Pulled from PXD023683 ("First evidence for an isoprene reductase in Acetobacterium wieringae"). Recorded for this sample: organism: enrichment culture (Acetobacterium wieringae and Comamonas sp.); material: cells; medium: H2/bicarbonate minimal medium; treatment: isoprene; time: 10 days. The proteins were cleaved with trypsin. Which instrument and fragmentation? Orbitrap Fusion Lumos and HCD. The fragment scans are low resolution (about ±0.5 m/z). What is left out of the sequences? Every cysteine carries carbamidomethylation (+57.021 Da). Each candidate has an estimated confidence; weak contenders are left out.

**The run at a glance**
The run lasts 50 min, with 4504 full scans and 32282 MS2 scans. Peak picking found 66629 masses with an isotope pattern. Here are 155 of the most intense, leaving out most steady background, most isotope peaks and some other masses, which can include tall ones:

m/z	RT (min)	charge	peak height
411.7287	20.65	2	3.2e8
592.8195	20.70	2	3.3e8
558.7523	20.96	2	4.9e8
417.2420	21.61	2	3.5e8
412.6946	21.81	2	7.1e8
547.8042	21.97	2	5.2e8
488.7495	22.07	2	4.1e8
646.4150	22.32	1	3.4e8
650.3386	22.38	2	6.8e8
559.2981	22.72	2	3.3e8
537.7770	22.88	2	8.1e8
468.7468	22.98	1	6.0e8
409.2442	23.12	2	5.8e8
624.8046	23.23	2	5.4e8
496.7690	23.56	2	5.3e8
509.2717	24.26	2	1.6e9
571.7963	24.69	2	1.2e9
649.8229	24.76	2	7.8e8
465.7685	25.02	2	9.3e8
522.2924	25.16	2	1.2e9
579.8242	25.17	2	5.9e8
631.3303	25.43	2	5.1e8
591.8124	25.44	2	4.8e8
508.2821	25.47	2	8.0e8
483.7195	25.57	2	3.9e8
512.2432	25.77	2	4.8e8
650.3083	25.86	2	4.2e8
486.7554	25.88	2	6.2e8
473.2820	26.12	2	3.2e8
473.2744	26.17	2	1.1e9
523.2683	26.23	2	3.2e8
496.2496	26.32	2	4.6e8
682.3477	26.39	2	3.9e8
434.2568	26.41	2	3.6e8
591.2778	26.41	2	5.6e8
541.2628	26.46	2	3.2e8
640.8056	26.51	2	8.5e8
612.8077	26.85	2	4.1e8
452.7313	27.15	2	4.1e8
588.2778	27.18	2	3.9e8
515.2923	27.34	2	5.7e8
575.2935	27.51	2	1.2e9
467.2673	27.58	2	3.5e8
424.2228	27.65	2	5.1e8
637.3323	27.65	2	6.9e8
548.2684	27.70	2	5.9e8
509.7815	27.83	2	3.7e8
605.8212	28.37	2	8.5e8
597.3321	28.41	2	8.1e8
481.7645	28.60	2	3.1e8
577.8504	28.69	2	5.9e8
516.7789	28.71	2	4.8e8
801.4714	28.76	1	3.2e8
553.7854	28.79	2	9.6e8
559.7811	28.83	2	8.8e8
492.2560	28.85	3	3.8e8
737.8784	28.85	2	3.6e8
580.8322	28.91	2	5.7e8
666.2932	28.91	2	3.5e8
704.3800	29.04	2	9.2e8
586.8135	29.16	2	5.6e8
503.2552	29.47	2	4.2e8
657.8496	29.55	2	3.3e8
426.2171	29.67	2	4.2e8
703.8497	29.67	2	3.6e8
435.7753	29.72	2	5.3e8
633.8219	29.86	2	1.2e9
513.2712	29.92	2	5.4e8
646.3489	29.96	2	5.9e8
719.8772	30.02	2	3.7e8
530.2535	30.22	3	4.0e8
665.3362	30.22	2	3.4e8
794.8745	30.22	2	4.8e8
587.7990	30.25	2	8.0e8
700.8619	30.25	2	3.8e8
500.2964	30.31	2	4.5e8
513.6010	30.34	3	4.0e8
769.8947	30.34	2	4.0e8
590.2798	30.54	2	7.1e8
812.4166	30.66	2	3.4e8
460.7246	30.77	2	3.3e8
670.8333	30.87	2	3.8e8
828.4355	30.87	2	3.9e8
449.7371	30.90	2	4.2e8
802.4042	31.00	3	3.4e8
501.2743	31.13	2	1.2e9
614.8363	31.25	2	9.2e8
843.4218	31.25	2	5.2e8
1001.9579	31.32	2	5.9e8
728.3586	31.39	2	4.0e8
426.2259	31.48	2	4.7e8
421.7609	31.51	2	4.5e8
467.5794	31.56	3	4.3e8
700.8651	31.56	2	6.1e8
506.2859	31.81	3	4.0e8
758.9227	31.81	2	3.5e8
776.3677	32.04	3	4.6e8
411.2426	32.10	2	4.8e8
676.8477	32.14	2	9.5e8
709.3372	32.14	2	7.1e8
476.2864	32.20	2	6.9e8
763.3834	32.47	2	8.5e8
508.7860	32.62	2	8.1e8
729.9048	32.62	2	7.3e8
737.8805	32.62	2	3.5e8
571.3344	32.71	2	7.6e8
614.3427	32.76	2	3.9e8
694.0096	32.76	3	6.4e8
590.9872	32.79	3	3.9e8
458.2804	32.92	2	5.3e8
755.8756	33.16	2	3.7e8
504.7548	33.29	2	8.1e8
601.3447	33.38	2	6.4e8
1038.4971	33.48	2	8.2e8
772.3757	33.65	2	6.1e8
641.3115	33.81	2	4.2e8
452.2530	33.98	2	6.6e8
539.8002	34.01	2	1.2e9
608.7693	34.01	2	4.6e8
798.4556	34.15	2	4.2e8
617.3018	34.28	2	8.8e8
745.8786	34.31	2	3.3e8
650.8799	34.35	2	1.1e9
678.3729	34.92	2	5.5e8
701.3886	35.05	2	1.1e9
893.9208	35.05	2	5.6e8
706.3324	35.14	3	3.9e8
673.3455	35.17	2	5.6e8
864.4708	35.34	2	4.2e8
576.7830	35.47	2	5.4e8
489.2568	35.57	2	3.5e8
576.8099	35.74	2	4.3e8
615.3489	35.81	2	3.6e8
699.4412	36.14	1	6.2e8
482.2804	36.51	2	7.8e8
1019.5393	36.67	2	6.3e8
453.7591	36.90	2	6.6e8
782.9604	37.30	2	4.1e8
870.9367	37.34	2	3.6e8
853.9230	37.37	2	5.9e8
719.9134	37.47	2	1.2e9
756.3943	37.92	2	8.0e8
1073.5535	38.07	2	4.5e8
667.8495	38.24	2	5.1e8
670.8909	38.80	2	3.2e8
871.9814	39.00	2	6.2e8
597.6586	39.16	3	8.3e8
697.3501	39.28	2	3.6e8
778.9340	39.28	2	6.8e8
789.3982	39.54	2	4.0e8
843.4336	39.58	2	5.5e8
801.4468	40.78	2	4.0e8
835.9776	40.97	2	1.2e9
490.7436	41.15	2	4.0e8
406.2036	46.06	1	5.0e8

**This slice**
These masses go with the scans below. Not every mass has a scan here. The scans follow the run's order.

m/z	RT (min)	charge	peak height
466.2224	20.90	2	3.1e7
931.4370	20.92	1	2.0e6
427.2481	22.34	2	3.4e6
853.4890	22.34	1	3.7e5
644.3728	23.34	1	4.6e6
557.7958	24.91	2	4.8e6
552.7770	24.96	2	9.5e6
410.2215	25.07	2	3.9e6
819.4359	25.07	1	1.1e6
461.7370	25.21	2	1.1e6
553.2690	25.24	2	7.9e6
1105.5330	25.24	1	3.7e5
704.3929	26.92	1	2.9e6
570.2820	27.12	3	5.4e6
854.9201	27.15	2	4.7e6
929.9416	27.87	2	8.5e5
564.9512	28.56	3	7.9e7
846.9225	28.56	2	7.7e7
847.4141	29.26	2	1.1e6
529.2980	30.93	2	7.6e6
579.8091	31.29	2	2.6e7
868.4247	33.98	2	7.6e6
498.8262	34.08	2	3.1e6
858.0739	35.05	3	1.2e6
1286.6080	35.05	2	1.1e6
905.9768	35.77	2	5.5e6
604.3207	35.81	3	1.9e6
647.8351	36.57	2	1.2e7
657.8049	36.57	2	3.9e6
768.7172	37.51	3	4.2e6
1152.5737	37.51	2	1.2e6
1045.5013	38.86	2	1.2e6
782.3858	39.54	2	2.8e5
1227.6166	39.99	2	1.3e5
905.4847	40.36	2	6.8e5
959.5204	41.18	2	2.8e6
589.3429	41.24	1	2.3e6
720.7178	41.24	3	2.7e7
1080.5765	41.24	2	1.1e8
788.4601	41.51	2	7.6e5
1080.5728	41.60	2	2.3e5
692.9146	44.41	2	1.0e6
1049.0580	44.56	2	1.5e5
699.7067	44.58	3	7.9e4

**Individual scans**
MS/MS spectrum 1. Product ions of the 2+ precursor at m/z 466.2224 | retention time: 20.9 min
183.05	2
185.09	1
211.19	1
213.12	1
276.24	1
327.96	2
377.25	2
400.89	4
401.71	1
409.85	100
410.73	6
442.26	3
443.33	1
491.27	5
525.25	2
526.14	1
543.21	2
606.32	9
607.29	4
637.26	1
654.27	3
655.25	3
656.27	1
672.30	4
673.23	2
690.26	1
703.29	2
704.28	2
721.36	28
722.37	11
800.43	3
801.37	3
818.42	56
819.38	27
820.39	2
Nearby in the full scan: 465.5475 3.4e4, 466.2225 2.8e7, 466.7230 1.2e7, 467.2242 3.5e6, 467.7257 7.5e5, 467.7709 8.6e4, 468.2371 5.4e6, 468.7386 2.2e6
Peptide call: IPDDNTEK
Estimated confidence: 0.98
Close rivals: nothing close
Labelled peaks:
276.24,y(2)
377.25,y(3)
400.89,y(7)-H2O 2+
409.85,y(7) 2+
491.27,y(4)
606.32,y(5)
607.29,y(5) iso1
721.36,y(6)
722.37,y(6) iso1
800.43,y(7)-H2O
801.37,y(7)-NH3
818.42,y(7)
819.38,y(7) iso1

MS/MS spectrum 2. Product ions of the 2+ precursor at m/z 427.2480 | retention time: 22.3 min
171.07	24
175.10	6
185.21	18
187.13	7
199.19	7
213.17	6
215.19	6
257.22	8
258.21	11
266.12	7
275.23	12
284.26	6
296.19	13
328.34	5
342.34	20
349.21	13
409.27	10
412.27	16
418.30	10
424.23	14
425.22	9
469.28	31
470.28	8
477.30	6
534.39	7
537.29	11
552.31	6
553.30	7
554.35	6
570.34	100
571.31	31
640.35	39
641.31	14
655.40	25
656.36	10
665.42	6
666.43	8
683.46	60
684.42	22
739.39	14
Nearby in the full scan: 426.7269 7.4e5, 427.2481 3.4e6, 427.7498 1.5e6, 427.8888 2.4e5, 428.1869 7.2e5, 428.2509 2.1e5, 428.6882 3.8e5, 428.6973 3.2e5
Peptide call: GLITGHQK
Estimated confidence: 0.90
Close rivals: nothing close
Labelled peaks:
171.07,b(2)
257.22,y(2)-H2O
258.21,y(2)-NH3
266.12,b(3)-H2O
275.23,y(2)
284.26,b(3)
342.34,y(6) 2+
412.27,y(3)
418.30,precursor-H2O 2+
424.23,b(5)-H2O
469.28,y(4)
470.28,y(4) iso1
552.31,y(5)-H2O
553.30,y(5)-NH3
570.34,y(5)
571.31,y(5) iso1
665.42,y(6)-H2O
666.43,y(6)-NH3
683.46,y(6)
684.42,y(6) iso1

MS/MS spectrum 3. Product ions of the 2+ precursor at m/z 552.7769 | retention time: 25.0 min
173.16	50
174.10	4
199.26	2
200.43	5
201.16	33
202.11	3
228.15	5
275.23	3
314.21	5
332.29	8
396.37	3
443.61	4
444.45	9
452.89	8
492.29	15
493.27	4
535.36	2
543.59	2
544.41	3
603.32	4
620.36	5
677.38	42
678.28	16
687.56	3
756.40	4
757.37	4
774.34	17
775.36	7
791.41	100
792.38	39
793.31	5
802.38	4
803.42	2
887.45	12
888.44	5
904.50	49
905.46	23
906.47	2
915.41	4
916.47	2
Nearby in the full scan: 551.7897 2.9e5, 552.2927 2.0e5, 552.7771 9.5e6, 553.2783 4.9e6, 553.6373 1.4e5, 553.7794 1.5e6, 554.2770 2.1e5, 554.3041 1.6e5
Peptide call: SLLNGQCGGAK
Estimated confidence: 0.50
Close rivals: SLINGQCGGAK [0.50]
Labelled peaks for the first candidate:
173.16,a(2)
201.16,b(2)
275.23,y(3)
332.29,y(4)
396.37,y(8) 2+
452.89,y(9) 2+
492.29,y(5)
493.27,y(5) iso1
603.32,y(6)-NH3
620.36,y(6)
677.38,y(7)
678.28,y(7) iso1
756.40,b(7)-NH3
774.34,y(8)-NH3
775.36,y(8)-NH3 iso1
791.41,y(8)
792.38,y(8) iso1
887.45,b(9)
888.44,b(9) iso1
904.50,y(9)
905.46,y(9) iso1

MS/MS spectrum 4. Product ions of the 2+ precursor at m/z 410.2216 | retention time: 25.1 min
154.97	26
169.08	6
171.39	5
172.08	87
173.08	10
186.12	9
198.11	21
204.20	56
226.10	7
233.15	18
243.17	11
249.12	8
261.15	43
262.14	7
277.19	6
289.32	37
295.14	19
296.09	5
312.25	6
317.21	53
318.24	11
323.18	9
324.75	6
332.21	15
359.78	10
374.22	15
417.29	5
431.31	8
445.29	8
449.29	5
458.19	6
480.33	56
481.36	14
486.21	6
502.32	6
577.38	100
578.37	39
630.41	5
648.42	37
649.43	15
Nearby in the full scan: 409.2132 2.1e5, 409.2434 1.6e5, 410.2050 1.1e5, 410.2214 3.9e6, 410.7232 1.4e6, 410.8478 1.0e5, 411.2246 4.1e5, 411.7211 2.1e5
Peptide call: GNAPYIGK
Estimated confidence: 0.99
Close rivals: nothing close
Labelled peaks:
154.97,b(2)-NH3
172.08,b(2)
186.12,y(2)-H2O
204.20,y(2)
226.10,b(3)-NH3
243.17,b(3)
289.32,y(5) 2+
312.25,a(4)
317.21,y(3)
323.18,b(4)-NH3
324.75,y(6) 2+
480.33,y(4)
481.36,y(4) iso1
486.21,b(5)-NH3
577.38,y(5)
578.37,y(5) iso1
630.41,y(6)-H2O
648.42,y(6)
649.43,y(6) iso1

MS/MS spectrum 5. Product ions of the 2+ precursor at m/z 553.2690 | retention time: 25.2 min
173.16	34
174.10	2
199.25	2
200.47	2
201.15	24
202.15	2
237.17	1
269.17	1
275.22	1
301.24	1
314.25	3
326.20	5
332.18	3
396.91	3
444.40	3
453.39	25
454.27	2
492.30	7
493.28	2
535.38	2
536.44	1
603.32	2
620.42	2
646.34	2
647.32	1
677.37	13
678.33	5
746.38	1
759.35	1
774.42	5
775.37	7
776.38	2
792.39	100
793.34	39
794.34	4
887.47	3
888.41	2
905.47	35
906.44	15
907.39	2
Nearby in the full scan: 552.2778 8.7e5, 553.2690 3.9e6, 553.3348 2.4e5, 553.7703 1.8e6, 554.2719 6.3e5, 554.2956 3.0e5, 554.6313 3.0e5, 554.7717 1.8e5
Peptide call: SLLN[+0.9840]GQCGGAK
Estimated confidence: 0.90
Close rivals: SLIN[+0.9840]GQCGGAK [0.05]
Labelled peaks for the first candidate:
173.16,a(2)
201.15,b(2)
275.22,y(3)
332.18,y(4)
396.91,y(8) 2+
453.39,y(9) 2+
492.30,y(5)
493.28,y(5) iso1
620.42,y(6)
677.37,y(7)
678.33,y(7) iso1
774.42,b(7)
775.37,y(8)-NH3
776.38,y(8)-NH3 iso1
792.39,y(8)
793.34,y(8) iso1
887.47,y(9)-H2O
905.47,y(9)
906.44,y(9) iso1

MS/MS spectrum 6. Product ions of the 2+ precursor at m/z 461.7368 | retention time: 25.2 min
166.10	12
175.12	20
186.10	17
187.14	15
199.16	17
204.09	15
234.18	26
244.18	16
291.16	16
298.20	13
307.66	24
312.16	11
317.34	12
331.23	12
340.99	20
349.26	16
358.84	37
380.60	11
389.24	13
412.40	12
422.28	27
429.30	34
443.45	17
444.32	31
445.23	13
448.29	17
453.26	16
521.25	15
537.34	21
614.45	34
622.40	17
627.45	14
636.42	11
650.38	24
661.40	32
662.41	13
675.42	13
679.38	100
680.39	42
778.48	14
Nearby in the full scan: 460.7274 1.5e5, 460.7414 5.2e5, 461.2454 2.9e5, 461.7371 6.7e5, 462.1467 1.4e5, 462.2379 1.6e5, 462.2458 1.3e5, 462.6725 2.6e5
Peptide call: SGVGTVMGSK
Estimated confidence: 0.99
Close rivals: nothing close
Labelled peaks:
234.18,y(2)
244.18,b(3)
291.16,y(3)
422.28,y(4)
521.25,y(5)
622.40,y(6)
661.40,a(8) or y(7)-H2O
679.38,y(7)
680.39,y(7) iso1
778.48,y(8)

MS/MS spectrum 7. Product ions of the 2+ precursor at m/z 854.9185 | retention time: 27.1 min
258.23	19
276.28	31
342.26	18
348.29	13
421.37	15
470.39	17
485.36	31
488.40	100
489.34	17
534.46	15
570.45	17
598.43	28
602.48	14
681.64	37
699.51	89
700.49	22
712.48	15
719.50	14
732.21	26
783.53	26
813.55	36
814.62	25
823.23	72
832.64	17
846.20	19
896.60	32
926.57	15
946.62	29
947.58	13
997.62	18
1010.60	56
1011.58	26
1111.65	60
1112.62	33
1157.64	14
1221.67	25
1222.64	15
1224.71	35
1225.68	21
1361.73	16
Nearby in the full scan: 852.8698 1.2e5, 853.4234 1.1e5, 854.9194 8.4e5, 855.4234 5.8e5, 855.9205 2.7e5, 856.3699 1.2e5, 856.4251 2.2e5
Peptide call: M[+15.9949]VTHINALNPNPDEK
Estimated confidence: 0.99
Close rivals: nothing close
Labelled peaks:
258.23,y(2)-H2O
276.28,y(2)
348.29,b(3)
470.39,y(4)-H2O
485.36,b(4)
488.40,y(4)
489.34,y(4) iso1
570.45,a(5)
598.43,b(5)
602.48,y(5)
681.64,y(12) 2+
699.51,y(6)
700.49,y(6) iso1
712.48,b(6)
732.21,y(13) 2+
783.53,b(7)
813.55,y(7)
814.62,y(7) iso1
846.20,precursor-H2O 2+
896.60,b(8)
926.57,y(8)
997.62,y(9)
1010.60,b(9)
1011.58,b(9) iso1
1111.65,y(10)
1112.62,y(10) iso1
1221.67,b(11)
1222.64,b(11) iso1
1224.71,y(11)
1225.68,y(11) iso1
1361.73,y(12)

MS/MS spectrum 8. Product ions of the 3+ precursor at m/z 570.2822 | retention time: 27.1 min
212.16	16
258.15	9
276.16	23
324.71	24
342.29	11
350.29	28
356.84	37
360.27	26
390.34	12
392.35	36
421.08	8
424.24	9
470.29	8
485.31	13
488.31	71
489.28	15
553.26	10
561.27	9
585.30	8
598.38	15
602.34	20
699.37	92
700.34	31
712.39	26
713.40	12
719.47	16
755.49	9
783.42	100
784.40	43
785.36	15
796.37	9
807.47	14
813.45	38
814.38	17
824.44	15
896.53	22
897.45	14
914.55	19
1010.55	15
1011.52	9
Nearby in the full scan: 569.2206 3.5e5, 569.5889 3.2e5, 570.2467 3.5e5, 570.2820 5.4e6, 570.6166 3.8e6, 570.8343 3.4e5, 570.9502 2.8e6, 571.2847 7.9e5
Same neutral mass as scan 7, in a different charge state and at about the same time. Shared peaks include that scan's b(7), b(8), b(9), y(2), y(4), y(5), y(6) and y(7).
Peptide call: M[+15.9949]VTHINALNPNPDEK
Estimated confidence: 0.99
Close rivals: nothing close
Labelled peaks:
258.15,y(2)-H2O
276.16,y(2)
350.29,y(6) 2+
356.84,b(6) 2+
392.35,b(7) 2+
470.29,y(4)-H2O
485.31,b(4)
488.31,y(4)
489.28,y(4) iso1
585.30,y(5)-NH3
598.38,b(5)
602.34,y(5)
699.37,y(6)
700.34,y(6) iso1
712.39,b(6)
713.40,b(6) iso1
783.42,b(7)
784.40,b(7) iso1
796.37,y(7)-NH3
813.45,y(7)
814.38,y(7) iso1
896.53,b(8)
897.45,b(8) iso1
1010.55,b(9)
1011.52,b(9) iso1

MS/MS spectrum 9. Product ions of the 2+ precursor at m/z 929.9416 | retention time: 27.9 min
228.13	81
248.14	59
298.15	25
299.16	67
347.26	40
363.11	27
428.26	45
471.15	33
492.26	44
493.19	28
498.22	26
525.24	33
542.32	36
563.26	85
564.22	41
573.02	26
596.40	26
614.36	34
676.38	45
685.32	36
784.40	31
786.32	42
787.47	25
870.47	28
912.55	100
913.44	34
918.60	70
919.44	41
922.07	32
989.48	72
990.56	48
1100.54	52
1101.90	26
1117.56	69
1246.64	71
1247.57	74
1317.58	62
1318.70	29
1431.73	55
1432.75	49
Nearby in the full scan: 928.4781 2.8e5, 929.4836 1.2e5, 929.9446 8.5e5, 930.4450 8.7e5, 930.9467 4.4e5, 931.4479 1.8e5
Peptide call: LNAENAEQANQLAEDTK
Estimated confidence: 0.99
Close rivals: nothing close
Labelled peaks:
228.13,b(2)
248.14,y(2)
299.16,b(3)
363.11,y(3)
428.26,b(4)
492.26,y(4)
525.24,b(5)-NH3
542.32,b(5)
563.26,y(5)
564.22,y(5) iso1
596.40,b(6)-NH3
676.38,y(6)
870.47,b(8)
918.60,y(8)
919.44,y(8) iso1
989.48,y(9)
990.56,y(9) iso1
1117.56,y(10)
1246.64,y(11)
1317.58,y(12)
1318.70,y(12) iso1
1431.73,y(13)
1432.75,y(13) iso1

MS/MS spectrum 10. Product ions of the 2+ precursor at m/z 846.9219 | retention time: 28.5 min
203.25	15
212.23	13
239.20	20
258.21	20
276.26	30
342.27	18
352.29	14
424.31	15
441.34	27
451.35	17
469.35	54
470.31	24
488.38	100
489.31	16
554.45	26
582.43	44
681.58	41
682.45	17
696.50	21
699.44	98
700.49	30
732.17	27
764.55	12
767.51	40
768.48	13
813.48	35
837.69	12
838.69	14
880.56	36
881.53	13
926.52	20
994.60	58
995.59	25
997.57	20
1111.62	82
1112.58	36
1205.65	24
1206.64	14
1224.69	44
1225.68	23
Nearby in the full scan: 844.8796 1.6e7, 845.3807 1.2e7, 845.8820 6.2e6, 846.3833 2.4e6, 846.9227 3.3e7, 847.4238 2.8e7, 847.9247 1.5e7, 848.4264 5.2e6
Compared with scan 7, the neutral mass is about 15.99 Da lighter. Shared peaks include that scan's y(6), y(7), y(8), y(9), y(10), y(11), y(12) 2+ and y(13) 2+. Moved by the same mass: scan 7's b(4) to 469.35, b(5) to 582.43, b(6) to 696.50, b(7) to 767.51, b(8) to 880.56.
Peptide call: MVTHINALNPNPDEK
Estimated confidence: 0.99
Close rivals: nothing close
Labelled peaks:
203.25,a(2)
258.21,y(2)-H2O
276.26,y(2)
441.34,a(4)
451.35,b(4)-H2O
469.35,b(4)
488.38,y(4)
489.31,y(4) iso1
554.45,a(5)
582.43,b(5)
681.58,y(12) 2+
696.50,b(6)
699.44,y(6)
700.49,y(6) iso1
732.17,y(13) 2+
767.51,b(7)
768.48,b(7) iso1
813.48,y(7)
880.56,b(8)
881.53,b(8) iso1
926.52,y(8)
994.60,b(9)
995.59,b(9) iso1
997.57,y(9)
1111.62,y(10)
1112.58,y(10) iso1
1205.65,b(11)
1206.64,b(11) iso1
1224.69,y(11)
1225.68,y(11) iso1

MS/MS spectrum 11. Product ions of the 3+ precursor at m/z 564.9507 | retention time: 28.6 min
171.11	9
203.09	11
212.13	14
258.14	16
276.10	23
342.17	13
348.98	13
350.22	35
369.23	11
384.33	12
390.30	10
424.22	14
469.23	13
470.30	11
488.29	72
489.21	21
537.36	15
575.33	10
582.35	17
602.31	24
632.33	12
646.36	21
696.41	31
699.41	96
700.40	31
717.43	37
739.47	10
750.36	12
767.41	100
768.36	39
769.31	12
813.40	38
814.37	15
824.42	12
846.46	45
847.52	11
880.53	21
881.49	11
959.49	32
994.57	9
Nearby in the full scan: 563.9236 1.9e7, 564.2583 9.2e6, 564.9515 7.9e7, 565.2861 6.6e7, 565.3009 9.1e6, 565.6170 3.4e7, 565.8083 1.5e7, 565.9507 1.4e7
Same neutral mass as scan 10, at another charge and at about the same time. Recurring here: scan 10's b(6), b(7), b(8), b(9), y(2), y(4), y(6) and y(7).
Peptide call: MVTHINALNPNPDEK
Estimated confidence: 0.99
Close rivals: nothing close
Labelled peaks:
203.09,a(2)
258.14,y(2)-H2O
276.10,y(2)
348.98,b(6) 2+
350.22,y(6) 2+
384.33,b(7) 2+
469.23,b(4)
488.29,y(4)
489.21,y(4) iso1
537.36,b(10)-H2O 2+
582.35,b(5)
602.31,y(5)
696.41,b(6)
699.41,y(6)
700.40,y(6) iso1
750.36,b(7)-NH3
767.41,b(7)
768.36,b(7) iso1
813.40,y(7)
814.37,y(7) iso1
880.53,b(8)
881.49,b(8) iso1
994.57,b(9)

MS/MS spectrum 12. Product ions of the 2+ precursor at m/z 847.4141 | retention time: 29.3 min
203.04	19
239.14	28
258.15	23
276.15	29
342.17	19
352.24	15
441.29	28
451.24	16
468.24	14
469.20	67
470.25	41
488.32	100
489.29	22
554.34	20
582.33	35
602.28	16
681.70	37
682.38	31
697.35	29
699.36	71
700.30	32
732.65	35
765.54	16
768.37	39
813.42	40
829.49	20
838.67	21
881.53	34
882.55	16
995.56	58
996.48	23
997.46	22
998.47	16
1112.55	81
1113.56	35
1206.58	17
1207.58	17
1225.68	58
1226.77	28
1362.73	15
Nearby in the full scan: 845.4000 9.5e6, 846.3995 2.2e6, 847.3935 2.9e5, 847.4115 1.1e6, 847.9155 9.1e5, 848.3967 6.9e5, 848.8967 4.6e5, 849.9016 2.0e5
Relative to scan 11, this peptide measures about 0.98 Da heavier. The peaks in common include scan 11's b(4), b(5), y(2), y(4), y(5), y(6) and y(7).
Peptide call: MVTHIN[+0.9840]ALNPNPDEK
Estimated confidence: 0.99
Close rivals: nothing close
Labelled peaks:
203.04,a(2)
258.15,y(2)-H2O
276.15,y(2)
441.29,a(4)
451.24,b(4)-H2O
469.20,b(4)
488.32,y(4)
489.29,y(4) iso1
554.34,a(5)
582.33,b(5)
602.28,y(5)
681.70,y(12) 2+
697.35,b(6)
699.36,y(6)
700.30,y(6) iso1
732.65,y(13) 2+
768.37,b(7)
813.42,y(7)
838.67,precursor-H2O 2+
881.53,b(8)
882.55,b(8) iso1
995.56,b(9)
996.48,b(9) iso1
1112.55,y(10)
1113.56,y(10) iso1
1206.58,b(11)
1207.58,y(11)-H2O
1225.68,y(11)
1226.77,y(11) iso1
1362.73,y(12)

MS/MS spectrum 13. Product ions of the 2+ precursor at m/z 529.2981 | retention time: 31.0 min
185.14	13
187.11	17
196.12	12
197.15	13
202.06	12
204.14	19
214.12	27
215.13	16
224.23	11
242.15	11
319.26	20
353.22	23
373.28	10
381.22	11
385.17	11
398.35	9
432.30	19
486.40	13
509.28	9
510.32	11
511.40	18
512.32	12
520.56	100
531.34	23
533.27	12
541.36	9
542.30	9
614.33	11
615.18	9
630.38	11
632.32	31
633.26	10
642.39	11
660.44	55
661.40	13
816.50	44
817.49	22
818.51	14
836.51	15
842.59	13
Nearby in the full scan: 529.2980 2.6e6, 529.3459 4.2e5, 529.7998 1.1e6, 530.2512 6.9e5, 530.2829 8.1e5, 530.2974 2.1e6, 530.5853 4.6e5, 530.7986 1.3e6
Peptide call: QLGVEVIDGK
Estimated confidence: 0.99
Close rivals: nothing close
Labelled peaks:
187.11,y(2)-NH3
204.14,y(2)
214.12,a(2)
224.23,b(2)-H2O
242.15,b(2)
319.26,y(3)
381.22,b(4)-NH3
398.35,b(4)
432.30,y(4)
509.28,b(5)-H2O
510.32,b(5)-NH3
520.56,precursor-H2O 2+
531.34,y(5)
642.39,y(6)-H2O
660.44,y(6)
661.40,y(6) iso1
816.50,y(8)
817.49,y(8) iso1
836.51,b(8)-H2O

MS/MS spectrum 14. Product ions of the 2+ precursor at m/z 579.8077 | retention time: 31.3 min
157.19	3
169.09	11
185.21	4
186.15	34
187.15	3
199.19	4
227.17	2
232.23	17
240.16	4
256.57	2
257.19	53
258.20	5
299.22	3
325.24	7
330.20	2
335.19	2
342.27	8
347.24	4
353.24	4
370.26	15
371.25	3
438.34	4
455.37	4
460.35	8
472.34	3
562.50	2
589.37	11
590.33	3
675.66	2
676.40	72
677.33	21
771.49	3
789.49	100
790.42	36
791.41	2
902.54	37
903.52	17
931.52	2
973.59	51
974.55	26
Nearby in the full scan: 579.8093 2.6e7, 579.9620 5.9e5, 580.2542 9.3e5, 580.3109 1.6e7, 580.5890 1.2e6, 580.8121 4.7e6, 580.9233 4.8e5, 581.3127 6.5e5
Peptide call: GQAIISEIDGR
Estimated confidence: 0.99
Close rivals: nothing close
Labelled peaks:
157.19,y(1)-H2O
169.09,b(2)-NH3
186.15,b(2)
232.23,y(2)
240.16,b(3)-NH3
257.19,b(3)
330.20,y(3)-NH3
342.27,a(4)
347.24,y(3)
353.24,b(4)-NH3
370.26,b(4)
371.25,b(4) iso1
455.37,a(5)
460.35,y(4)
589.37,y(5)
590.33,y(5) iso1
676.40,y(6)
677.33,y(6) iso1
771.49,y(7)-H2O
789.49,y(7)
790.42,y(7) iso1
902.54,y(8)
903.52,y(8) iso1
973.59,y(9)
974.55,y(9) iso1

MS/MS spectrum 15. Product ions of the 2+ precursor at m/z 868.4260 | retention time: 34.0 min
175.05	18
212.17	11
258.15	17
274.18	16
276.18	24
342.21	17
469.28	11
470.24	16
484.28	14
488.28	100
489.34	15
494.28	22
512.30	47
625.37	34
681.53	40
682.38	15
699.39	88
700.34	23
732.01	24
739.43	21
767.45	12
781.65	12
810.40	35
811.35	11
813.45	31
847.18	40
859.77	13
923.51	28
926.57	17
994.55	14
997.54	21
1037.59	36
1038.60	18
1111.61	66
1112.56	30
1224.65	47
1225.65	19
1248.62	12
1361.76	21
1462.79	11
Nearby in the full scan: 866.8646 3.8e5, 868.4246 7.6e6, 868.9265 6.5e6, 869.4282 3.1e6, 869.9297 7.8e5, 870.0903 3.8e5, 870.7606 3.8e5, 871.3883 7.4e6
Relative to scan 11, the neutral mass is about 43.01 Da heavier. Shared peaks include that scan's y(2), y(4), y(6) and y(7). Shifted by that mass: scan 11's b(4) to 512.30, b(5) to 625.37, b(6) to 739.43, b(7) to 810.40, b(8) to 923.51.
Peptide call: [+43.0058]-MVTHINALNPNPDEK
Estimated confidence: 0.90
Close rivals: nothing close
Labelled peaks:
175.05,b(1)
258.15,y(2)-H2O
274.18,b(2)
276.18,y(2)
470.24,y(4)-H2O
484.28,a(4)
488.28,y(4)
489.34,y(4) iso1
494.28,b(4)-H2O
512.30,b(4)
625.37,b(5)
681.53,y(12) 2+
699.39,y(6)
700.34,y(6) iso1
732.01,y(13) 2+
739.43,b(6)
781.65,y(14) 2+
810.40,b(7)
811.35,b(7) iso1
813.45,y(7)
859.77,precursor-H2O 2+
923.51,b(8)
926.57,y(8)
997.54,y(9)
1037.59,b(9)
1038.60,b(9) iso1
1111.61,y(10)
1112.56,y(10) iso1
1224.65,y(11)
1225.65,y(11) iso1
1248.62,b(11)
1361.76,y(12)
1462.79,y(13)

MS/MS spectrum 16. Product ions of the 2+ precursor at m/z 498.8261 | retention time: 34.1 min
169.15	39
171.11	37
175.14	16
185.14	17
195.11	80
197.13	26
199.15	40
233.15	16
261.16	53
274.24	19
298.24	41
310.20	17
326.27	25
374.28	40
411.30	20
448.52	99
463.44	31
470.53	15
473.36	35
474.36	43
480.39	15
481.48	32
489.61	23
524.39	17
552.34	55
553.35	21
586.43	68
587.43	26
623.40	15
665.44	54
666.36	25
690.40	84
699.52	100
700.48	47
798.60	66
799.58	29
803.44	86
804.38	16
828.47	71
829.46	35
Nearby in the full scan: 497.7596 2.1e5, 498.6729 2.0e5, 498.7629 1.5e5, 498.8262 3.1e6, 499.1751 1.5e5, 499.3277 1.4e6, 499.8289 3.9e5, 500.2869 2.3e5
Peptide call: TPVILVINK
Estimated confidence: 0.99
Close rivals: nothing close
Labelled peaks:
171.11,a(2)
199.15,b(2)
261.16,y(2)
298.24,b(3)
374.28,y(3)
411.30,b(4)
448.52,y(8) 2+
473.36,y(4)
524.39,b(5)
586.43,y(5)
587.43,y(5) iso1
623.40,b(6)
699.52,y(6)
700.48,y(6) iso1
798.60,y(7)
799.58,y(7) iso1

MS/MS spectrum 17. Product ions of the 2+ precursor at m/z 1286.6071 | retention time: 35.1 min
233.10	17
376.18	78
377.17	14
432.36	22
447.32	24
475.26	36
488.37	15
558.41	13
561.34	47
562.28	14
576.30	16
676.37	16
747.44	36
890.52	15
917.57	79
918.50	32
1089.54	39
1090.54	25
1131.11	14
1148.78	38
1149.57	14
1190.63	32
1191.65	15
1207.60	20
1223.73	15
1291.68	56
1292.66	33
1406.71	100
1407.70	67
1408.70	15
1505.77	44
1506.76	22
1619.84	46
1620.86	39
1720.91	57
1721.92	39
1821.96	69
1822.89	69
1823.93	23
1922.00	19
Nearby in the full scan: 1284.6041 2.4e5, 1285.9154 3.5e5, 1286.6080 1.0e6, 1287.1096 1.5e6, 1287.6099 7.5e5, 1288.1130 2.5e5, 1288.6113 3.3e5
Peptide call: LYPYDVTTNVDTTGDGIADEGSLR
Estimated confidence: 0.99
Close rivals: nothing close
Labelled peaks:
432.36,y(4)
561.34,y(5)
562.28,y(5) iso1
676.37,y(6)
747.44,y(7)
917.57,y(9)
918.50,y(9) iso1
1089.54,y(11)
1090.54,y(11) iso1
1148.78,y(22) 2+
1190.63,y(12)
1191.65,y(12) iso1
1291.68,y(13)
1292.66,y(13) iso1
1406.71,y(14)
1407.70,y(14) iso1
1505.77,y(15)
1506.76,y(15) iso1
1619.84,y(16)
1620.86,y(16) iso1
1720.91,y(17)
1721.92,y(17) iso1
1821.96,y(18)
1822.89,y(18) iso1

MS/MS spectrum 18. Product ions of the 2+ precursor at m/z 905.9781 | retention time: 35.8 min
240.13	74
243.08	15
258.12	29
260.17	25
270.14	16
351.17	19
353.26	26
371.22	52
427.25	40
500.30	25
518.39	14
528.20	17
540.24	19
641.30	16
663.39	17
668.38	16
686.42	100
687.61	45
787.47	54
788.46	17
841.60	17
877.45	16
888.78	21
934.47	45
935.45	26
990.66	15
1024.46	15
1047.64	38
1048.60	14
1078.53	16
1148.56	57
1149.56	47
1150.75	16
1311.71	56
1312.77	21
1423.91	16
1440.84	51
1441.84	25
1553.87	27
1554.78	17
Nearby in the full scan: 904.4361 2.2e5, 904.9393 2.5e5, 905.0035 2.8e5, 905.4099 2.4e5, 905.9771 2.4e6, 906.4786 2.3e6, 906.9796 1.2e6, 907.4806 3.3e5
Peptide call: EKLEYTLFTPAEEIK
Estimated confidence: 0.99
Close rivals: nothing close
Labelled peaks:
240.13,b(2)-H2O
258.12,b(2)
260.17,y(2)
353.26,b(3)-H2O
371.22,b(3)
500.30,b(4)
518.39,y(4)
663.39,b(5)
668.38,y(6)-H2O
686.42,y(6)
687.61,y(6) iso1
787.47,y(7)
788.46,y(7) iso1
841.60,y(14) 2+
877.45,b(7)
934.47,y(8)
935.45,y(8) iso1
1024.46,b(8)
1047.64,y(9)
1048.60,y(9) iso1
1148.56,y(10)
1149.56,y(10) iso1
1311.71,y(11)
1312.77,y(11) iso1
1440.84,y(12)
1441.84,y(12) iso1
1553.87,y(13)
1554.78,y(13) iso1

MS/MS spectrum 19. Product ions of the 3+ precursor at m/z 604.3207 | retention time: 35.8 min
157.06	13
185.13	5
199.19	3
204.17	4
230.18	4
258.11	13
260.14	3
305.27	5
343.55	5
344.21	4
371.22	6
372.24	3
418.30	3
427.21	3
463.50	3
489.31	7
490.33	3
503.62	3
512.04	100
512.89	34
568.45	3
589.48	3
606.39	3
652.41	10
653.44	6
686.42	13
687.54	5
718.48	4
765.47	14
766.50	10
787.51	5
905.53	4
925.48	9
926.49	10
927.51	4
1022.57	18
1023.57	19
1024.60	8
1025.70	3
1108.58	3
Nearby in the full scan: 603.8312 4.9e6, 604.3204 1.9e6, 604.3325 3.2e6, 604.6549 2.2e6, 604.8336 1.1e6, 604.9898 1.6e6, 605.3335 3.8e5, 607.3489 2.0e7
Same neutral mass as scan 18, at another charge and at about the same time. Recurring here: that scan's b(2), y(2), y(6) and y(7).
Peptide call: EKLEYTLFTPAEEIK
Estimated confidence: 0.90
Close rivals: nothing close
Labelled peaks:
230.18,a(2)
258.11,b(2)
260.14,y(2)
589.48,y(5)
686.42,y(6)
687.54,y(6) iso1
787.51,y(7)
1108.58,b(9)-NH3

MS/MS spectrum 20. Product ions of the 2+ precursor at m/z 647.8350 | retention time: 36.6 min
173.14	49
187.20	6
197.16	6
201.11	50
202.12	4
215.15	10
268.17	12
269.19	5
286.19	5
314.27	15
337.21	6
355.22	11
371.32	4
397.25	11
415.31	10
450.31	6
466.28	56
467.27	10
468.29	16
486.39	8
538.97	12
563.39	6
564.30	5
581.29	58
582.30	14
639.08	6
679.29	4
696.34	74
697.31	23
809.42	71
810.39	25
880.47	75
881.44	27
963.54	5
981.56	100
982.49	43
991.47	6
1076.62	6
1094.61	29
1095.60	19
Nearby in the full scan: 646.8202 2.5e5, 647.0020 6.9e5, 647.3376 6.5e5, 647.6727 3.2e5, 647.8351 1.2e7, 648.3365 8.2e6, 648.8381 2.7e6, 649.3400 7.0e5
Peptide call: SLLTAIDN[+0.9840]GFSR
Estimated confidence: 0.95
Close rivals: nothing close
Labelled peaks:
173.14,a(2)
201.11,b(2)
286.19,a(3)
314.27,b(3)
397.25,b(4)-H2O
415.31,b(4)
466.28,y(4)
467.27,y(4) iso1
468.29,b(5)-H2O
486.39,b(5)
538.97,y(10)-H2O 2+
563.39,y(5)-H2O
581.29,y(5)
582.30,y(5) iso1
639.08,precursor-H2O 2+
679.29,y(6)-NH3
696.34,y(6)
697.31,y(6) iso1
809.42,y(7)
810.39,y(7) iso1
880.47,y(8)
881.44,y(8) iso1
963.54,y(9)-H2O
981.56,y(9)
982.49,y(9) iso1
1076.62,y(10)-H2O
1094.61,y(10)
1095.60,y(10) iso1

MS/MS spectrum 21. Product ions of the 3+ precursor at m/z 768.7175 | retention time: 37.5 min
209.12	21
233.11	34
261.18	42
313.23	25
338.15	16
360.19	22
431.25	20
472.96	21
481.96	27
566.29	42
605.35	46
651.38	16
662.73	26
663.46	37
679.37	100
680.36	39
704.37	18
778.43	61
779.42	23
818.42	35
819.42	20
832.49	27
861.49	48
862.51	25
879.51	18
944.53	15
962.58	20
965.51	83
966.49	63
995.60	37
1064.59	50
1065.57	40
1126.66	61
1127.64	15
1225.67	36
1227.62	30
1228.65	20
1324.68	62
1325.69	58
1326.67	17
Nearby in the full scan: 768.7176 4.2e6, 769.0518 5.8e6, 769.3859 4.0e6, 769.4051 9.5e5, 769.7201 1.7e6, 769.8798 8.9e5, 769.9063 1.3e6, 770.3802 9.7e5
Peptide call: AHELDLVTTPYVFNVEEAEK
Estimated confidence: 0.99
Close rivals: nothing close
Labelled peaks:
209.12,b(2)
338.15,b(3)
431.25,b(8)-H2O 2+
481.96,b(9)-H2O 2+
566.29,b(5)
605.35,y(5)
651.38,a(6)
662.73,y(11) 2+
679.37,b(6)
680.36,b(6) iso1
704.37,y(6)
778.43,b(7)
779.42,b(7) iso1
818.42,y(7)
819.42,y(7) iso1
879.51,b(8)
962.58,b(9)-H2O
965.51,y(8)
966.49,y(8) iso1
1064.59,y(9)
1065.57,y(9) iso1
1227.62,y(10)
1228.65,y(10) iso1
1324.68,y(11)
1325.69,y(11) iso1

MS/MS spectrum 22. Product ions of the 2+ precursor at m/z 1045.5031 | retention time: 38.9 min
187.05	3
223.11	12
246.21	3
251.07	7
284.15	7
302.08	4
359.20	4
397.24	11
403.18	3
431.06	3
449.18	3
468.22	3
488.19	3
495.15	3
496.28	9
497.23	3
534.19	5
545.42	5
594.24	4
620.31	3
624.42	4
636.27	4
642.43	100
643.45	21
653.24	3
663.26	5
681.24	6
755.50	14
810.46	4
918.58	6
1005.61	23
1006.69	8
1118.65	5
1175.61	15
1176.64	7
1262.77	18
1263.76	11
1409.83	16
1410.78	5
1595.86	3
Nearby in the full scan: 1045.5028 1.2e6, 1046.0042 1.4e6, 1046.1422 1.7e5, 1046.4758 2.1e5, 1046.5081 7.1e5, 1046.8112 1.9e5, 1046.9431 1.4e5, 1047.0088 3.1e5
Peptide call: SYEDGEFSGLSYIPGEIVK
Estimated confidence: 0.99
Close rivals: nothing close
Labelled peaks:
223.11,a(2)
246.21,y(2)
251.07,b(2)
359.20,y(3)
495.15,b(4)
534.19,b(5)-H2O
545.42,y(5)
624.42,y(6)-H2O
642.43,y(6)
643.45,y(6) iso1
653.24,a(6)
663.26,b(6)-H2O
681.24,b(6)
755.50,y(7)
810.46,b(7)-H2O
918.58,y(8)
1005.61,y(9)
1006.69,y(9) iso1
1118.65,y(10)
1175.61,y(11)
1176.64,y(11) iso1
1262.77,y(12)
1263.76,y(12) iso1
1409.83,y(13)
1410.78,y(13) iso1
1595.86,y(15)

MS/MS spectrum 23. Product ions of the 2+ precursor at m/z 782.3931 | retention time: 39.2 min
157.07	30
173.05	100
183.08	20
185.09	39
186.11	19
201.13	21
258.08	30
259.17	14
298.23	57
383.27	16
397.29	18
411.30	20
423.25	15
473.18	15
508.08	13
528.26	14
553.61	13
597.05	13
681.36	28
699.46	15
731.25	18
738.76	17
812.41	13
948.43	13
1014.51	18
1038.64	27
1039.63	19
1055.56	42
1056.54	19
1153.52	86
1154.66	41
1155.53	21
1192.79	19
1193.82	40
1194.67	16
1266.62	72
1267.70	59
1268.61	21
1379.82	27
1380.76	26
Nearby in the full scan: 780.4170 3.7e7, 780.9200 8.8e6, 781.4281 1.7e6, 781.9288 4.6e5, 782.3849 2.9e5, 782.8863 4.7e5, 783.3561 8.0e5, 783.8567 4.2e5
Peptide call: SPIIDDEIEEYLK
Estimated confidence: 0.99
Close rivals: nothing close
Labelled peaks:
157.07,a(2)
185.09,b(2)
298.23,b(3)
383.27,a(4)
411.30,b(4)
423.25,y(3)
681.36,y(5)
1038.64,y(8)
1039.63,y(8) iso1
1153.52,y(9)
1154.66,y(9) iso1
1266.62,y(10)
1267.70,y(10) iso1
1379.82,y(11)
1380.76,y(11) iso1

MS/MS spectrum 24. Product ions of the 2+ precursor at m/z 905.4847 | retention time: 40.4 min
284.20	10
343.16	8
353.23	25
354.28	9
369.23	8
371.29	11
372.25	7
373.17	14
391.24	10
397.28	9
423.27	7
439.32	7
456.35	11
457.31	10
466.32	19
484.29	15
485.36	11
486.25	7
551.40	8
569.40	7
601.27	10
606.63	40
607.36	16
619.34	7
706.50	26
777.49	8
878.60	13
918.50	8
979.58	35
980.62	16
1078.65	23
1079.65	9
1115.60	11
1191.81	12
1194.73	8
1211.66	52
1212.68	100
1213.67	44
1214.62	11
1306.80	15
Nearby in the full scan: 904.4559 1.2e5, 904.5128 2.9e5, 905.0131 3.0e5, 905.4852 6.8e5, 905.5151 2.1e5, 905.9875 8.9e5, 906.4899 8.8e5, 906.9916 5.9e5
Peptide call: EFNLDLVTTAPSVIYK
Estimated confidence: 0.99
Close rivals: nothing close
Labelled peaks:
373.17,b(3)-H2O
391.24,b(3)
423.27,y(3)
601.27,b(5)-H2O
619.34,b(5)
706.50,y(6)
777.49,y(7)
878.60,y(8)
979.58,y(9)
980.62,y(9) iso1
1078.65,y(10)
1079.65,y(10) iso1
1191.81,y(11)
1306.80,y(12)

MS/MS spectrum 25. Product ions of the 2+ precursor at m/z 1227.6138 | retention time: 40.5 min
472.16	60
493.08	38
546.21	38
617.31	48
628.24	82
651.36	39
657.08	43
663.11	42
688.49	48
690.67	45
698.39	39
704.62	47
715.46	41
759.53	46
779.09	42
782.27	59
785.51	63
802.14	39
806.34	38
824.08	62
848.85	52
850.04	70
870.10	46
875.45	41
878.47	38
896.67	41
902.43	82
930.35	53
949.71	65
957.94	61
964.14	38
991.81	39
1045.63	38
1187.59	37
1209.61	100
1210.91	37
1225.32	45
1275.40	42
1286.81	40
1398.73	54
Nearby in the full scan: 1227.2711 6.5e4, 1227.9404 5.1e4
Peptide call: no confident match

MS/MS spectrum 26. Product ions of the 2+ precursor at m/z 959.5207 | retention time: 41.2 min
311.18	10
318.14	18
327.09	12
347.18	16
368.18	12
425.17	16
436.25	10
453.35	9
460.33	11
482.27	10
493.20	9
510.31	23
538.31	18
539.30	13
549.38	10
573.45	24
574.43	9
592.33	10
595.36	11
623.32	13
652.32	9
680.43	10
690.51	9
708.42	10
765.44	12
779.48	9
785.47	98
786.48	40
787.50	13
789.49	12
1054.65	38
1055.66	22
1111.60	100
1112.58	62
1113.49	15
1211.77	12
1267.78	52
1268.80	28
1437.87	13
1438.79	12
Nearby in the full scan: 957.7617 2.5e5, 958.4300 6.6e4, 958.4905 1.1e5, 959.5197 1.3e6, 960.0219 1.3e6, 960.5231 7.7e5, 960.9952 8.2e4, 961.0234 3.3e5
Peptide call: GIFYGIGVGPGDPDLLTVK
Estimated confidence: 0.99
Close rivals: nothing close
Labelled peaks:
318.14,b(3)
347.18,y(3)
453.35,a(4)
460.33,y(4)
510.31,a(5)
538.31,b(5)
573.45,y(5)
574.43,y(5) iso1
623.32,a(6)
680.43,a(7)
690.51,b(7)-H2O
708.42,b(7)
779.48,a(8)
785.47,y(7)
786.48,y(7) iso1
789.49,b(8)-H2O
1054.65,y(10)
1055.66,y(10) iso1
1111.60,y(11)
1112.58,y(11) iso1
1267.78,y(13)
1268.80,y(13) iso1
1437.87,y(15)
1438.79,y(15) iso1

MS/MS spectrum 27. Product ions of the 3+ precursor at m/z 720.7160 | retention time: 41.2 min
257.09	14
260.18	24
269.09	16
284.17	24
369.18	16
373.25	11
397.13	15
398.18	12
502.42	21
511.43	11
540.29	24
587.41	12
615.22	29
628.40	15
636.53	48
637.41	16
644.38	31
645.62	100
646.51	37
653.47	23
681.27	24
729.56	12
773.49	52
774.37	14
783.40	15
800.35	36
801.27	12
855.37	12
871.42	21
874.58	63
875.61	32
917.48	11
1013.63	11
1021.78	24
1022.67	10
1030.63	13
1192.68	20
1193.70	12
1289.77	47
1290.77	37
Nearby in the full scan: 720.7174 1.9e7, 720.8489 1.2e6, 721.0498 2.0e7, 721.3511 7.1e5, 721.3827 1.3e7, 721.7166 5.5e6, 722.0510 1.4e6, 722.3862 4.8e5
Peptide call: AANPDAIFAPGNFTESALIIK
Estimated confidence: 0.99
Close rivals: nothing close
Labelled peaks:
257.09,b(3)
260.18,y(2)
373.25,y(3)
511.43,y(9) 2+
540.29,b(6)
636.53,y(12)-H2O 2+
644.38,y(6)
645.62,y(12) 2+
653.47,b(7)
681.27,y(13) 2+
773.49,y(7)
774.37,y(7) iso1
783.40,b(8)-NH3
800.35,b(8)
801.27,b(8) iso1
871.42,b(9)
874.58,y(8)
875.61,y(8) iso1
1192.68,y(11)
1193.70,y(11) iso1
1289.77,y(12)
1290.77,y(12) iso1

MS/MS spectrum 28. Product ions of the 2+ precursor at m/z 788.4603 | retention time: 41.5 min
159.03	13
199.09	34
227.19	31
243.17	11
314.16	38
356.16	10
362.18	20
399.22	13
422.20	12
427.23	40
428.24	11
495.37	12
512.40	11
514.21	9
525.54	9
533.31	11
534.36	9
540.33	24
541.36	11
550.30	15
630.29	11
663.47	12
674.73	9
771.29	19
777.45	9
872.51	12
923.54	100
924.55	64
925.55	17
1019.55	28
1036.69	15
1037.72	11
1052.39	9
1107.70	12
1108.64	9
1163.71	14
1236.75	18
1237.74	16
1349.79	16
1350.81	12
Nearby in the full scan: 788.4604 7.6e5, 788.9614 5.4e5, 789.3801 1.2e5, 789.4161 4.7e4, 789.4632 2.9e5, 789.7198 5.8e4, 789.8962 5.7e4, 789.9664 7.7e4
Peptide call: ILIEALPYIQQFK
Estimated confidence: 0.99
Close rivals: nothing close
Labelled peaks:
199.09,a(2)
227.19,b(2)
422.20,y(3)
512.40,a(5)
533.31,y(4)-NH3
540.33,b(5)
541.36,b(5) iso1
550.30,y(4)
663.47,y(5)
923.54,y(7)
924.55,y(7) iso1
1019.55,y(8)-NH3
1036.69,y(8)
1037.72,y(8) iso1
1107.70,y(9)
1108.64,y(9) iso1
1236.75,y(10)
1237.74,y(10) iso1
1349.79,y(11)
1350.81,y(11) iso1

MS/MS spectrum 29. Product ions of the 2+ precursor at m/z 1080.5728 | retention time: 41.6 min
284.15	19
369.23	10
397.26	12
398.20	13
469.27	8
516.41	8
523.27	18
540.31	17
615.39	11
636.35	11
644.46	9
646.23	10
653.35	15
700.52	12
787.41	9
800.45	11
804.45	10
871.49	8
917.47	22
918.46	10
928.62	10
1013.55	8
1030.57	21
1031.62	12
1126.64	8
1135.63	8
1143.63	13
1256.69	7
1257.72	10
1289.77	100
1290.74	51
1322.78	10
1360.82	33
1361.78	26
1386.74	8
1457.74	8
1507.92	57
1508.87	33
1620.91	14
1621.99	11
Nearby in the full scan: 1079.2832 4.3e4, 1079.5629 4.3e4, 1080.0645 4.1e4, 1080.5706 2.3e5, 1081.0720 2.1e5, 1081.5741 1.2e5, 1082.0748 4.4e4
The same neutral mass as scan 27, in a different charge state and at about the same time. Shared peaks include scan 27's b(6), b(7), b(8), b(9), y(6) and y(12).
Peptide call: AANPDAIFAPGNFTESALIIK
Estimated confidence: 0.90
Close rivals: nothing close
Labelled peaks:
469.27,b(5)
523.27,b(6)-NH3
540.31,b(6)
636.35,b(7)-NH3
644.46,y(6)
653.35,b(7)
800.45,b(8)
871.49,b(9)
1135.63,y(10)
1289.77,y(12)
1290.74,y(12) iso1
1360.82,y(13)
1361.78,y(13) iso1
1507.92,y(14)
1508.87,y(14) iso1
1620.91,y(15)
1621.99,y(15) iso1

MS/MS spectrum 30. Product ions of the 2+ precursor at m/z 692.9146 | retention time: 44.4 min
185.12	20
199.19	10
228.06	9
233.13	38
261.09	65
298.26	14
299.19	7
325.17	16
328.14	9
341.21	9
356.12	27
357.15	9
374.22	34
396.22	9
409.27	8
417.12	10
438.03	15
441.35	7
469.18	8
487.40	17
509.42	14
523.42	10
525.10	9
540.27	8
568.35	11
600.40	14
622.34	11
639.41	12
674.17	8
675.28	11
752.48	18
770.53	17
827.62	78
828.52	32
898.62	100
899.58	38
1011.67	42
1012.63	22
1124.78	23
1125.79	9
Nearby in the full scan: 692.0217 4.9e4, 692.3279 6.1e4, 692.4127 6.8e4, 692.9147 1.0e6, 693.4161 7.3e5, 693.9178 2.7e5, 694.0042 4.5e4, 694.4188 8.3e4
Peptide call: EMLLAGGLINLIK
Estimated confidence: 0.99
Close rivals: nothing close
Labelled peaks:
233.13,a(2)
261.09,b(2)
356.12,b(3)-H2O
357.15,b(3)-H2O iso1
374.22,b(3)
469.18,b(4)-H2O
487.40,y(4) or b(4)
540.27,b(5)-H2O
600.40,y(5)
770.53,y(7)
827.62,y(8)
828.52,y(8) iso1
898.62,y(9)
899.58,y(9) iso1
1011.67,y(10)
1012.63,b(10)
1124.78,y(11)
1125.79,y(11) iso1

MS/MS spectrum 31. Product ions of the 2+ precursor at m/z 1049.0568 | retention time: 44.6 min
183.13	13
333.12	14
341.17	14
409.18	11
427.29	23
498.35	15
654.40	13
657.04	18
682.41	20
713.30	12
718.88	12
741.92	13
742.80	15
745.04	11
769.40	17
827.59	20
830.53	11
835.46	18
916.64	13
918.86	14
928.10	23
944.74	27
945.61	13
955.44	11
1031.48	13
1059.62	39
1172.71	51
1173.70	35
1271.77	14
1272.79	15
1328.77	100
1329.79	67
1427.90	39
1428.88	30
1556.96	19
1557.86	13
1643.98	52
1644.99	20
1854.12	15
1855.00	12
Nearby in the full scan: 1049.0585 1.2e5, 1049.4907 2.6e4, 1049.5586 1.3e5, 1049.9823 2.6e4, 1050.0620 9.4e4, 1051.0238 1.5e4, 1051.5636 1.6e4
Peptide call: NEPISEVGVIDSDLLEIVR
Estimated confidence: 0.99
Close rivals: nothing close
Labelled peaks:
341.17,b(3)
498.35,y(4)-H2O
769.40,b(7)
944.74,y(8)
945.61,y(8) iso1
1059.62,y(9)
1172.71,y(10)
1173.70,y(10) iso1
1271.77,y(11)
1328.77,y(12)
1329.79,y(12) iso1
1427.90,y(13)
1428.88,y(13) iso1
1556.96,y(14)
1557.86,y(14) iso1
1643.98,y(15)
1644.99,y(15) iso1
1854.12,y(17)
1855.00,y(17) iso1

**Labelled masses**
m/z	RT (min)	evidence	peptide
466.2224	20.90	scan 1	IPDDNTEK
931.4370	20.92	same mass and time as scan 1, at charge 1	IPDDNTEK
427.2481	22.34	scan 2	GLITGHQK
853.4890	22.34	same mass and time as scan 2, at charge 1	GLITGHQK
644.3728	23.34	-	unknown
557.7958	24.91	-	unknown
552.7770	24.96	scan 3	SLLNGQCGGAK (I or L uncertain)
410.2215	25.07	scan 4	GNAPYIGK
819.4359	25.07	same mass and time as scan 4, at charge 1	GNAPYIGK
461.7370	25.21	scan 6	SGVGTVMGSK
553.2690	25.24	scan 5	SLLN[+0.9840]GQCGGAK
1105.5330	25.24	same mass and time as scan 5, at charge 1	SLLN[+0.9840]GQCGGAK
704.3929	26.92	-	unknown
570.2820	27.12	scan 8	M[+15.9949]VTHINALNPNPDEK
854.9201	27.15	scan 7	M[+15.9949]VTHINALNPNPDEK
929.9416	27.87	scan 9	LNAENAEQANQLAEDTK
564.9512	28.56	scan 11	MVTHINALNPNPDEK
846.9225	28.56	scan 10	MVTHINALNPNPDEK
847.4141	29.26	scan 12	MVTHIN[+0.9840]ALNPNPDEK
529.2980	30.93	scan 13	QLGVEVIDGK
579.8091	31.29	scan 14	GQAIISEIDGR
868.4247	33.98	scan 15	[+43.0058]-MVTHINALNPNPDEK
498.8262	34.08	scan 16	TPVILVINK
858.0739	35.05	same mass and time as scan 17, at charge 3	LYPYDVTTNVDTTGDGIADEGSLR
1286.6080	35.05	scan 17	LYPYDVTTNVDTTGDGIADEGSLR
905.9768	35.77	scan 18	EKLEYTLFTPAEEIK
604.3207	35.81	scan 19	EKLEYTLFTPAEEIK
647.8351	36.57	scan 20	SLLTAIDN[+0.9840]GFSR
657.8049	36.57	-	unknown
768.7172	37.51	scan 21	AHELDLVTTPYVFNVEEAEK
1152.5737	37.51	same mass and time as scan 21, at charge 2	AHELDLVTTPYVFNVEEAEK
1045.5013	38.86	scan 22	SYEDGEFSGLSYIPGEIVK
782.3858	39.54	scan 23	SPIIDDEIEEYLK
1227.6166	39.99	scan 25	unknown
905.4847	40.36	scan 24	EFNLDLVTTAPSVIYK
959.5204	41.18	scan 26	GIFYGIGVGPGDPDLLTVK
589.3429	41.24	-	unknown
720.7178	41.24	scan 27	AANPDAIFAPGNFTESALIIK
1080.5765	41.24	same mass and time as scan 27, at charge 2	AANPDAIFAPGNFTESALIIK
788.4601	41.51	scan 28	ILIEALPYIQQFK
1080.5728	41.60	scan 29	AANPDAIFAPGNFTESALIIK
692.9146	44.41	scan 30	EMLLAGGLINLIK
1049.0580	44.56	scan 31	NEPISEVGVIDSDLLEIVR
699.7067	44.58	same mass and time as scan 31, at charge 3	NEPISEVGVIDSDLLEIVR